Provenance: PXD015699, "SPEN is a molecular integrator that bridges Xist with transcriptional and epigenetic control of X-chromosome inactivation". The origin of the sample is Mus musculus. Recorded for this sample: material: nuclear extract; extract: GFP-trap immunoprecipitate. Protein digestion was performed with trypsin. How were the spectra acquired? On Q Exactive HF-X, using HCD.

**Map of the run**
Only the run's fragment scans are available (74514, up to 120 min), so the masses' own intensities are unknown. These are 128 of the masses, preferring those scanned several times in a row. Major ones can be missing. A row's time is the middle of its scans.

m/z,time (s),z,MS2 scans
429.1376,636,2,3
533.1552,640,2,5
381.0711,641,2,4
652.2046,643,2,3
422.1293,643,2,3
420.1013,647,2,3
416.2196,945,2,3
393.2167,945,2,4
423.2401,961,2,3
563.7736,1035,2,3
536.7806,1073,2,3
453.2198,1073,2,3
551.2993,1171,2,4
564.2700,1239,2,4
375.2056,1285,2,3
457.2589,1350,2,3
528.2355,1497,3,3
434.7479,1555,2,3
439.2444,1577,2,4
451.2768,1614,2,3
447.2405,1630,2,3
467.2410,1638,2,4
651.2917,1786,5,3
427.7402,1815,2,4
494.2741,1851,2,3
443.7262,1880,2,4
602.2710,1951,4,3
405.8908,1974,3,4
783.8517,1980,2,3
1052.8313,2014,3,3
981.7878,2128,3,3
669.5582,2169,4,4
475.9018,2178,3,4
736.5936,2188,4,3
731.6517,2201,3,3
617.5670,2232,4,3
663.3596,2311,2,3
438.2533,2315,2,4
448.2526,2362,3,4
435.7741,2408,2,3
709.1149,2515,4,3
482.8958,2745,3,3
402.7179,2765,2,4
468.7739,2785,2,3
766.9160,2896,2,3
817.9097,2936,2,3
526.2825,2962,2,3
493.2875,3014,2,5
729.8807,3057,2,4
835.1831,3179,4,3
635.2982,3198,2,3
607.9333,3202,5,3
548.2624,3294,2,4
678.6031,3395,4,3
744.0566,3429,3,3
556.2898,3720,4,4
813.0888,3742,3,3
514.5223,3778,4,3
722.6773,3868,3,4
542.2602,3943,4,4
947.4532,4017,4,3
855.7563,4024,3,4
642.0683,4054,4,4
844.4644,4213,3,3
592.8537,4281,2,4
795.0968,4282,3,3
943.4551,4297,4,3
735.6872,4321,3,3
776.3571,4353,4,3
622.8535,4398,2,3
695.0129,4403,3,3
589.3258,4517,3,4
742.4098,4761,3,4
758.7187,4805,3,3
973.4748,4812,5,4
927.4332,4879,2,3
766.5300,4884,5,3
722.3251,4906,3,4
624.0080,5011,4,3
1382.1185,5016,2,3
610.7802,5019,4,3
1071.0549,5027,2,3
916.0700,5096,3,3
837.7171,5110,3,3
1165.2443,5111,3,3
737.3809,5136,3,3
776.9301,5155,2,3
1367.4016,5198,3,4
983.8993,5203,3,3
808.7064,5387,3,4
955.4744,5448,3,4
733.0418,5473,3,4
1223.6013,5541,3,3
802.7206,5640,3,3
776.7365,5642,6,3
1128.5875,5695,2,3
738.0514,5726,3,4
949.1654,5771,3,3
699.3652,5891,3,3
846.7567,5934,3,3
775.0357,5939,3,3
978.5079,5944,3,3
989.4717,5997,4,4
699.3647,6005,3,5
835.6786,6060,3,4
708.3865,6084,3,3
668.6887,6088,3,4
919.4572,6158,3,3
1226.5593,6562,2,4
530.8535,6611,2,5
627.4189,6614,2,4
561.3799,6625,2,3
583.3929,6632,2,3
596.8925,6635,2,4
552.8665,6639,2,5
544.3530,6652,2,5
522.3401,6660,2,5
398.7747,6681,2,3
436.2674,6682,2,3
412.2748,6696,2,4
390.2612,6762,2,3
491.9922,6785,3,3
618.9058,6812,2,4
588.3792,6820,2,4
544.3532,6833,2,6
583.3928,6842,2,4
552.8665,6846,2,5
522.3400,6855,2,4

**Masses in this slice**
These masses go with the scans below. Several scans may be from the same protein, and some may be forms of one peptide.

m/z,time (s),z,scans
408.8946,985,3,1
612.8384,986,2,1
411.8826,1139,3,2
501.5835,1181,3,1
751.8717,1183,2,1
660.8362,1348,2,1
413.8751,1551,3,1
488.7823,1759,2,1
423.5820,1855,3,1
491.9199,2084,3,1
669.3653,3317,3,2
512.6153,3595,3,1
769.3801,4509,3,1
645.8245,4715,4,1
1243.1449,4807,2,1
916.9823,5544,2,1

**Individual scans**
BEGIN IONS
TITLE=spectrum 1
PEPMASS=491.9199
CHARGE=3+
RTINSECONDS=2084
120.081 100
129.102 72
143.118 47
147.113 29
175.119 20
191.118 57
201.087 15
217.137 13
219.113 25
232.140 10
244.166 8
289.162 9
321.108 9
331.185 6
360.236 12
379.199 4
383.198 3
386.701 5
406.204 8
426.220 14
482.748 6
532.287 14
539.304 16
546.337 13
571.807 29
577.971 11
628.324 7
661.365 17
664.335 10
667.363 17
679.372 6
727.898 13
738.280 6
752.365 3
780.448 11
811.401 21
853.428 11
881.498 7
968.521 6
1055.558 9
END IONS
ID: AFAESSTLQIHNR
Probability correct: 0.99
Peak annotations: {"120.081": "F immonium", "175.119": "y1", "191.118": "a2", "201.087": "internal-AE", "219.113": "b2", "289.162": "y2", "426.220": "y3", "539.304": "y4", "628.324": "y11^2", "667.363": "y5", "780.448": "y6", "881.498": "y7", "968.521": "y8", "1055.558": "y9"}

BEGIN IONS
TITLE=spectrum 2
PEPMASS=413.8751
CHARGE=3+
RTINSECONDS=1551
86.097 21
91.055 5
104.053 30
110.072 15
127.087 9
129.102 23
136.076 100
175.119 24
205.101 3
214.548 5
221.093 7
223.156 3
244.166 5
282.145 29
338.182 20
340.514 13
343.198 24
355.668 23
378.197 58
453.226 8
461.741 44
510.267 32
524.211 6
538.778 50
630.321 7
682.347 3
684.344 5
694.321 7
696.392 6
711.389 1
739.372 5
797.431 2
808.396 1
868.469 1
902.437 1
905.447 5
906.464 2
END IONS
ID: YGPPTRTEYR
Probability correct: 0.99
Peak annotations: {"136.076": "Y immonium", "175.119": "y1", "221.093": "b2", "338.182": "y2", "340.514": "y8^3", "378.197": "b7-H2O^2", "453.226": "y7-NH3^2", "461.741": "y7^2", "510.267": "y8^2", "538.778": "y9^2", "682.347": "internal-PPTRTE", "808.396": "y6-NH3", "902.437": "b8", "905.447": "y7-NH3"}

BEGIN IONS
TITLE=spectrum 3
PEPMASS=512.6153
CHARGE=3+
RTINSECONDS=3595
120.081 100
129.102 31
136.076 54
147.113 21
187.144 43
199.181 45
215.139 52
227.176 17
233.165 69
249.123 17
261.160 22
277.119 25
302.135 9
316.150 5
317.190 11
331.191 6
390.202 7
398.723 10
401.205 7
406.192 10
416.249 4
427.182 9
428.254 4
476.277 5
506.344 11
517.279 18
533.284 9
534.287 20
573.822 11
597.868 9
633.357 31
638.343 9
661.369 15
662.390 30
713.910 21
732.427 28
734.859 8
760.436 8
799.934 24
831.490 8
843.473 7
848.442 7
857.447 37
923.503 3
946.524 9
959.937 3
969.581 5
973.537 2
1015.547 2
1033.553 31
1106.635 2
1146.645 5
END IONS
ID: LFEISDVVVKDSGK
Probability correct: 0.99
Peak annotations: {"120.081": "F immonium", "129.102": "y1-H2O", "147.113": "y1", "233.165": "a2", "249.123": "internal-FE-CO", "261.160": "b2", "277.119": "internal-FE", "302.135": "internal-SDV", "316.150": "internal-ISD", "390.202": "b3", "401.205": "internal-SDVV", "406.192": "y4", "416.249": "y8^2", "517.279": "y10^2", "534.287": "y5", "573.822": "y11^2", "633.357": "y6", "638.343": "y12^2", "732.427": "y7", "831.490": "y8", "946.524": "y9", "1015.547": "y10-H2O", "1033.553": "y10", "1146.645": "y11"}

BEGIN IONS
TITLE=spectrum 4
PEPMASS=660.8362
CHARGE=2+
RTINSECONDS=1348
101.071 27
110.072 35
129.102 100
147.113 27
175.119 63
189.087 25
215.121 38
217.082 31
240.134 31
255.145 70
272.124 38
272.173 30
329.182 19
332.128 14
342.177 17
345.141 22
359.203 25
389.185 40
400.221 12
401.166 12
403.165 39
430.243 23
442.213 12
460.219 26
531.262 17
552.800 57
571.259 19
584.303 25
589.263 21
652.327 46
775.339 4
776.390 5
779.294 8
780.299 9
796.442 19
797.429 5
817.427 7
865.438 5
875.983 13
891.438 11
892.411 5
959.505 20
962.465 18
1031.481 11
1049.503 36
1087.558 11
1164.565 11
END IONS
ID: SEQYRQVASPR
Probability correct: 0.99
Peak annotations: {"101.071": "Q immonium", "175.119": "y1", "189.087": "a2", "217.082": "b2", "255.145": "y2-NH3", "272.173": "y2", "329.182": "y6^2", "342.177": "y3-NH3", "345.141": "b3", "359.203": "y3", "430.243": "y4", "552.800": "y9^2", "652.327": "parent-NH3^2", "775.339": "b6-NH3", "796.442": "y7-NH3", "891.438": "b7", "959.505": "y8-NH3", "962.465": "b8", "1031.481": "b9-H2O", "1049.503": "b9", "1087.558": "y9-NH3"}

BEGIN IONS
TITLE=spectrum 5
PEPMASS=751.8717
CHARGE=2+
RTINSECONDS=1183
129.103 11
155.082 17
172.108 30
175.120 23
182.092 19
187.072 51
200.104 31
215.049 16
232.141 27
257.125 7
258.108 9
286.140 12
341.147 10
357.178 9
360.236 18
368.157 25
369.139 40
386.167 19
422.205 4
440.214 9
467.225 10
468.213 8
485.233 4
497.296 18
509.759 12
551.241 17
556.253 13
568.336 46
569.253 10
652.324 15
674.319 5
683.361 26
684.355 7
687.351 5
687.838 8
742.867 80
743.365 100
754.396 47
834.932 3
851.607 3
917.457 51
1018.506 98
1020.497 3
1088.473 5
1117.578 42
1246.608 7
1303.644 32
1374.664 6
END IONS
ID: QAGEVTYADAHKGR
Probability correct: 0.99
Peak annotations: {"172.108": "a2", "175.120": "y1", "182.092": "b2-H2O", "187.072": "internal-GE", "200.104": "b2", "232.141": "y2", "257.125": "b3", "258.108": "internal-AGE", "286.140": "internal-GEV", "357.178": "internal-AGEV", "360.236": "y3", "368.157": "b4-H2O", "369.139": "b4-NH3", "386.167": "b4", "467.225": "b5-H2O", "468.213": "b5-NH3", "485.233": "b5", "497.296": "y4", "509.759": "y9^2", "568.336": "y5", "569.253": "b6-NH3", "652.324": "y12^2", "683.361": "y6", "687.838": "y13^2", "742.867": "parent-H2O^2", "743.365": "parent-NH3^2", "754.396": "y7", "917.457": "y8", "1018.506": "y9", "1117.578": "y10", "1246.608": "y11", "1303.644": "y12", "1374.664": "y13"}

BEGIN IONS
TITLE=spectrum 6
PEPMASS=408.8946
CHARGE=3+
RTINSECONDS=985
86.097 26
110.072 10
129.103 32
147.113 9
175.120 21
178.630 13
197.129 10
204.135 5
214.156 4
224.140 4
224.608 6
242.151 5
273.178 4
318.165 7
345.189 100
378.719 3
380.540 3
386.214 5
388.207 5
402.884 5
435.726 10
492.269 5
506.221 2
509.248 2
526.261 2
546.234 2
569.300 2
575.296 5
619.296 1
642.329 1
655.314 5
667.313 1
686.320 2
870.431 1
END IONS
ID: QIISKEQGHGK
Probability correct: 0.99
Peak annotations: {"86.097": "L/I immonium", "110.072": "H immonium", "129.103": "y1-H2O", "147.113": "y1", "204.135": "y2", "214.156": "a2", "224.140": "b2-H2O", "242.151": "b2", "435.726": "y8^2", "492.269": "y9^2", "509.248": "y5-NH3", "655.314": "y6", "870.431": "y8"}

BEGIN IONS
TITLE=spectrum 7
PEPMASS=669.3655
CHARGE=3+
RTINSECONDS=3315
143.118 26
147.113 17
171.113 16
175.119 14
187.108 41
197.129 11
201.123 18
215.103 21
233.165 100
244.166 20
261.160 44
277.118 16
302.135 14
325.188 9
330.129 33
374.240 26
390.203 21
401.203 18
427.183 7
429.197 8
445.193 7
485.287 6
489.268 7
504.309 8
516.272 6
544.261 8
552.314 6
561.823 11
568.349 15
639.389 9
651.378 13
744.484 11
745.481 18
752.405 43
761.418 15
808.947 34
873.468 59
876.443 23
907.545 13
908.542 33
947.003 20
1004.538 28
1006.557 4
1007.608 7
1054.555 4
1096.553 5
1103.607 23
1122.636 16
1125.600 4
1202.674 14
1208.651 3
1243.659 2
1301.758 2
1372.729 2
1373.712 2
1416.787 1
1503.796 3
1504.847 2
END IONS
Compared with scan 3, this peptide measures about 470.25 Da heavier. Shared peaks include that scan's b2, b3 and y1. Shifted by that mass, divided by the ion's charge: scan 3's y4 to 876.443 (y9 here), y5 to 1004.538 (y10 here), y6 to 1103.607 (y11 here), y7 to 1202.674 (y12 here), y8^2 to 651.378 (y13^2 here).
ID: LFEISDVVVKDSGKDVGAK
Probability correct: 0.99
Peak annotations: {"147.113": "y1", "187.108": "internal-DV-CO", "201.123": "y2-NH3", "215.103": "internal-DV", "233.165": "a2", "261.160": "b2", "277.118": "internal-FE", "302.135": "internal-SDV", "374.240": "y4", "390.203": "b3", "401.203": "internal-SDVV", "445.193": "internal-EISD", "489.268": "y5", "651.378": "y13^2", "752.405": "y15^2", "761.418": "y8", "808.947": "y16^2", "873.468": "y17^2", "876.443": "y9", "947.003": "y18^2", "1004.538": "y10", "1103.607": "y11", "1202.674": "y12", "1503.796": "y15"}

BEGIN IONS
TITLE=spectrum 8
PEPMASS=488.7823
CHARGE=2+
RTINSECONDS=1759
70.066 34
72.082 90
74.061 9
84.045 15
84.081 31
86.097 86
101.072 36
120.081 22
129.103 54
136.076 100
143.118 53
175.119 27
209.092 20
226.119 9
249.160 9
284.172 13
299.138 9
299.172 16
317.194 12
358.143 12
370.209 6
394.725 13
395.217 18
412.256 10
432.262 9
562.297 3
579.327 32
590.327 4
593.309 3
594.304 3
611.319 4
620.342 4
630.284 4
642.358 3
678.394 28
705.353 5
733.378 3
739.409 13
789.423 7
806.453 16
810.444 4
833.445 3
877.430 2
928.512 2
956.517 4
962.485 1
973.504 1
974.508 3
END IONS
ID: GLQVFKER
Probability correct: 0.99
Peak annotations: {"72.082": "V immonium", "84.045": "E-H2O immonium", "84.081": "K-NH3 immonium", "86.097": "L/I immonium", "101.072": "Q immonium", "120.081": "F immonium", "143.118": "a2", "175.119": "y1", "299.172": "b3", "394.725": "y6-H2O^2", "395.217": "y6-NH3^2", "432.262": "y3", "562.297": "y4-NH3", "579.327": "y4", "678.394": "y5", "789.423": "y6-NH3", "806.453": "y6"}

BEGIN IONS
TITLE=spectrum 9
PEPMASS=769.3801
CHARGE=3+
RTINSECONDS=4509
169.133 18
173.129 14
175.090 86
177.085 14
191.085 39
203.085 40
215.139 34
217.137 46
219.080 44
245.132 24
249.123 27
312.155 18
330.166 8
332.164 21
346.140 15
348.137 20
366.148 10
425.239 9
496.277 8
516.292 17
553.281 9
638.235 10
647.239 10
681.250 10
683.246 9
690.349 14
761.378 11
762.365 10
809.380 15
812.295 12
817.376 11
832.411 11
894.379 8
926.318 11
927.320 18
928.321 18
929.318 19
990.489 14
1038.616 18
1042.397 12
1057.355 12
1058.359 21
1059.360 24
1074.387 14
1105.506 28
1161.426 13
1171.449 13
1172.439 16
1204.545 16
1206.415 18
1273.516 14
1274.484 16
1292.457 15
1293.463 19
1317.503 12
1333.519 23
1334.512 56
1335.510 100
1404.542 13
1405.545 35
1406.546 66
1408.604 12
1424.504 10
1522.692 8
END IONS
ID: ELSLAAAQNGFVDSAAAHMGAFK
Probability correct: 0.90
Peak annotations: {"215.139": "a2", "312.155": "b3-H2O", "330.166": "b3", "425.239": "b4-H2O", "496.277": "b5-H2O", "553.281": "y5", "690.349": "y6", "761.378": "y7", "817.376": "y16-NH3^2", "832.411": "y8", "990.489": "y10", "1105.506": "y11", "1522.692": "y15"}

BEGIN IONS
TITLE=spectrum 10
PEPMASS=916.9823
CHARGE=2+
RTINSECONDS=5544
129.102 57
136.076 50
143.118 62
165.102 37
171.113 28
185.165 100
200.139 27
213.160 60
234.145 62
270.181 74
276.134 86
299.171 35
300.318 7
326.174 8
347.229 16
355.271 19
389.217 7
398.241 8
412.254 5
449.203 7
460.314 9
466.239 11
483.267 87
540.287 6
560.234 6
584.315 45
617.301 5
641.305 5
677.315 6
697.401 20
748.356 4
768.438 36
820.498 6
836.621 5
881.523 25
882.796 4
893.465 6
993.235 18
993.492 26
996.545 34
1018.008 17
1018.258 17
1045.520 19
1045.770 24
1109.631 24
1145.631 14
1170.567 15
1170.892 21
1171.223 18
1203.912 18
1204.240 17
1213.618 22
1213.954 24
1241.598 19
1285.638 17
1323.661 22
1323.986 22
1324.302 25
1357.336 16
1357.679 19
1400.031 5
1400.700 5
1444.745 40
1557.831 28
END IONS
ID: FQIGDYLDIAITPPNR
Probability correct: 0.99
Peak annotations: {"136.076": "Y immonium", "276.134": "b2", "299.171": "internal-QIG", "389.217": "b3", "449.203": "internal-IGDY", "466.239": "y4-NH3", "483.267": "y4", "584.315": "y5", "697.401": "y6", "768.438": "y7", "881.523": "y8", "996.545": "y9", "1109.631": "y10", "1444.745": "y13", "1557.831": "y14"}

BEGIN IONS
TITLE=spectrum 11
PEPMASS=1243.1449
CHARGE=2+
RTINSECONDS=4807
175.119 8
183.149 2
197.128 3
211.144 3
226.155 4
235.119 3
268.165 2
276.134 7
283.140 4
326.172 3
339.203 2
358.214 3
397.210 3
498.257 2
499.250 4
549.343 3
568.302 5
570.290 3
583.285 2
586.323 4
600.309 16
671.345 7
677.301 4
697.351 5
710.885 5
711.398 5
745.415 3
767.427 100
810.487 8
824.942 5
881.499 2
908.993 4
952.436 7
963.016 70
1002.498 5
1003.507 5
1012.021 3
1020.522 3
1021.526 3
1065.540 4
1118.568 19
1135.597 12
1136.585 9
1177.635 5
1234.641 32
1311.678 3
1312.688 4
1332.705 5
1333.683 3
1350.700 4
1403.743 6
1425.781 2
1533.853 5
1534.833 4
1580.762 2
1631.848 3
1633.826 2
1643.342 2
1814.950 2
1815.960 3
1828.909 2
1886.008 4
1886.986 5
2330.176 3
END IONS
Against scan 10, the neutral mass is about 652.33 Da heavier. The peaks in common include scan 10's b2. Moved by the same mass: scan 10's y4 to 1135.597 (y11 here), y8 to 1533.853 (y15 here).
ID: FQIGDYLDIAITPPNRAPPSSGR
Probability correct: 0.95
Peak annotations: {"175.119": "y1", "276.134": "b2", "568.302": "y11^2", "583.285": "y6-NH3", "600.309": "y6", "671.345": "y7", "710.885": "y14^2", "767.427": "y15^2", "824.942": "y16^2", "952.436": "b8", "963.016": "y18^2", "1012.021": "y19-NH3^2", "1020.522": "y19^2", "1021.526": "y10-NH3", "1065.540": "b9", "1118.568": "b10-H2O", "1135.597": "y11", "1234.641": "parent-NH3^2", "1333.683": "b12-NH3", "1350.700": "b12", "1403.743": "y14-NH3", "1533.853": "y15", "1631.848": "y16-NH3", "1814.950": "b16", "1815.960": "b16 isotope", "1886.008": "b17"}

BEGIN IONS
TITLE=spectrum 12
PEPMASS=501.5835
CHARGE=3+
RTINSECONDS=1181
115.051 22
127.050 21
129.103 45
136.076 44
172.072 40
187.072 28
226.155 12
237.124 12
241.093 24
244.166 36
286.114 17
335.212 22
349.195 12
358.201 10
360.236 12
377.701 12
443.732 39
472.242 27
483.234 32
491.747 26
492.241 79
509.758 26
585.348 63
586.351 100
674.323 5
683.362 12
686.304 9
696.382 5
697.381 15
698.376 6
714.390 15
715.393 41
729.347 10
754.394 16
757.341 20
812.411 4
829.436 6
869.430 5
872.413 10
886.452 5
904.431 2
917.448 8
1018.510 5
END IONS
The same neutral mass as scan 5, at another charge and at about the same time. The peaks in common include that scan's y3, y6, y7, y8, y9 and y9^2.
ID: QAGEVTYADAHKGR
Probability correct: 0.90
Peak annotations: {"136.076": "Y immonium", "360.236": "y3", "377.701": "y7^2", "509.758": "y9^2", "683.362": "y6", "754.394": "y7", "917.448": "y8", "1018.510": "y9"}

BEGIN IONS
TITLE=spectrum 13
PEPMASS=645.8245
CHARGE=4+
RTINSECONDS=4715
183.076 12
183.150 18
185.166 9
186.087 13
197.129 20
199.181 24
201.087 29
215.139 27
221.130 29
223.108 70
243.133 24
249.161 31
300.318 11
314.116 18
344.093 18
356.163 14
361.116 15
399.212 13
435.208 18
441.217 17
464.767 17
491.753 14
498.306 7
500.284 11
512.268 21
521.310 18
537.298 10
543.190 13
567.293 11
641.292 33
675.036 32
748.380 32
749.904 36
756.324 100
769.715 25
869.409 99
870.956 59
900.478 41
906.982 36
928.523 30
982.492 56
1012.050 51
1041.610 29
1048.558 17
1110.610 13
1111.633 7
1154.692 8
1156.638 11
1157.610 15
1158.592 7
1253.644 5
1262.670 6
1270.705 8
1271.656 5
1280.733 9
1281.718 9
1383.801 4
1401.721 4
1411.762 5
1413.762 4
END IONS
ID: SYSESQVGPFSMGLDLKEIISHR
Probability correct: 0.90
Peak annotations: {"223.108": "a2", "399.212": "y3", "498.306": "y8^2", "748.380": "y20^3", "749.904": "y13^2", "900.478": "y16^2", "1048.558": "y19-H2O^2", "1110.610": "y9", "1280.733": "y11", "1411.762": "y12"}

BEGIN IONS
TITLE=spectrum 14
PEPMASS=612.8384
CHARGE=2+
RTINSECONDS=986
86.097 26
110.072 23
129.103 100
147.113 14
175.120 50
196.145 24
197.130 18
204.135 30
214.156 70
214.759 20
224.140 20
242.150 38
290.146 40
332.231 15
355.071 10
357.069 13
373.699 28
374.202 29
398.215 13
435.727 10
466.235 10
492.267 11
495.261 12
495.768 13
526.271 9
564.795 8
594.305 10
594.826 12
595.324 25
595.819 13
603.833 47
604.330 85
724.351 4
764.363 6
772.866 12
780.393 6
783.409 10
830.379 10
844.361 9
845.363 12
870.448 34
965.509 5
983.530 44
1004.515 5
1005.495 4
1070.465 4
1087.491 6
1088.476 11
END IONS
Same neutral mass as scan 6, at another charge and at about the same time. Recurring here: that scan's b2, y1, y2, y8, y8^2 and y9^2.
ID: QIISKEQGHGK
Probability correct: 0.99
Peak annotations: {"86.097": "L/I immonium", "110.072": "H immonium", "129.103": "y1-H2O", "147.113": "y1", "204.135": "y2", "214.156": "a2", "224.140": "b2-H2O", "242.150": "b2", "398.215": "y4", "435.727": "y8^2", "492.267": "y9^2", "526.271": "y5", "603.833": "parent-H2O^2", "604.330": "parent-NH3^2", "783.409": "y7", "870.448": "y8", "965.509": "y9-H2O", "983.530": "y9", "1004.515": "b9-NH3"}

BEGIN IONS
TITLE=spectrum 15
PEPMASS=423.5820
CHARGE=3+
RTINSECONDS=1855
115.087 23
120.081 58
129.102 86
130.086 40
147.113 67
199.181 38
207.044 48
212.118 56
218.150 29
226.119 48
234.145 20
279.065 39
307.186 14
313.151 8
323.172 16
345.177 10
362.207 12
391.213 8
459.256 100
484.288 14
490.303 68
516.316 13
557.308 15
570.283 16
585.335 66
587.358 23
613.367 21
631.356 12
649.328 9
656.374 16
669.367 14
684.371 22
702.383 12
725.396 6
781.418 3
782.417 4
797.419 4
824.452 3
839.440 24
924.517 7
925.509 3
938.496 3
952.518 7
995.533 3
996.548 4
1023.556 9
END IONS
ID: VGIRETPANLAK
Probability correct: 0.99
Peak annotations: {"129.102": "a2", "130.086": "y1-NH3", "147.113": "y1", "218.150": "y2", "307.186": "y6^2", "516.316": "y5", "585.335": "y11^2", "613.367": "y6", "656.374": "b6", "824.452": "b8", "938.496": "b9"}
Further peaks fit a co-eluting peptide: KTLFPPQPQSK, charge 3, m/z 424.24; its peaks: y2 234.145, y4 459.256, b4 490.303, b5 587.358, y6 684.371, y7 781.418

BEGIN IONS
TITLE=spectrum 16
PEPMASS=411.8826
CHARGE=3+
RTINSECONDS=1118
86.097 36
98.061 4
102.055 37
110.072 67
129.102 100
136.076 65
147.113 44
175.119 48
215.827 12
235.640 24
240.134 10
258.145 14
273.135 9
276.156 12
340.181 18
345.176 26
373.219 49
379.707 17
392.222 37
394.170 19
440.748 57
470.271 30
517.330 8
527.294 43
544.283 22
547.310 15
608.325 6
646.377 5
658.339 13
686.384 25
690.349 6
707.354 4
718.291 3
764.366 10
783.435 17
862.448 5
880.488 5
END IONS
ID: SGRDKYGPPTR
Probability correct: 0.99
Peak annotations: {"136.076": "Y immonium", "175.119": "y1", "235.640": "y4^2", "345.176": "b6-H2O^2", "373.219": "y3", "470.271": "y4", "527.294": "y5", "544.283": "b5", "690.349": "y6", "707.354": "b6", "764.366": "b7"}

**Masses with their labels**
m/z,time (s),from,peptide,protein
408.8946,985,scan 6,QIISKEQGHGK,Farsb
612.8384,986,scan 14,QIISKEQGHGK,Farsb
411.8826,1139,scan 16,SGRDKYGPPTR,Srsf4
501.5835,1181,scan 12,QAGEVTYADAHKGR,Srsf4
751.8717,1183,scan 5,QAGEVTYADAHKGR,Srsf4
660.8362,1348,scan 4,SEQYRQVASPR,Zic2
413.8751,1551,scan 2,YGPPTRTEYR,Srsf4
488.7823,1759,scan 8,GLQVFKER,Farsb
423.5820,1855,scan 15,VGIRETPANLAK,Farsb
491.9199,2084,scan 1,AFAESSTLQIHNR,Predicted gene 14391 (A2ART0)
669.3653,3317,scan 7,LFEISDVVVKDSGKDVGAK,Farsb
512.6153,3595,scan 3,LFEISDVVVKDSGK,Farsb
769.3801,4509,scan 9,ELSLAAAQNGFVDSAAAHMGAFK,Zic2
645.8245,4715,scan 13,SYSESQVGPFSMGLDLKEIISHR,N4bp2
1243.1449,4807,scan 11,FQIGDYLDIAITPPNRAPPSSGR,Sap18
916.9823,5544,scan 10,FQIGDYLDIAITPPNR,Sap18

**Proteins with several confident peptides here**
- Scans 2, 5, 12 and 16: 3 peptides of Serine/arginine-rich splicing factor 4 (Srsf4, Q8VE97). These scans cover residues 91-105 and 126-139 of its 489 residues.
- Scans 3, 6, 7, 8, 14 and 15: 5 peptides of Phenylalanine--tRNA ligase beta subunit (Farsb, Q9WUA2). These scans cover residues 43-53, 83-90, 318-329 and 474-492 of its 589 residues.
- Scans 4 and 9: 2 peptides of Zinc finger protein ZIC 2 (Zic2, Q62520). These scans cover residues 39-61 and 192-202 of its 530 residues.
- Scans 10 and 11: 2 peptides of Histone deacetylase complex subunit SAP18 (Sap18, O55128). These scans cover residues 127-149 of its 153 residues.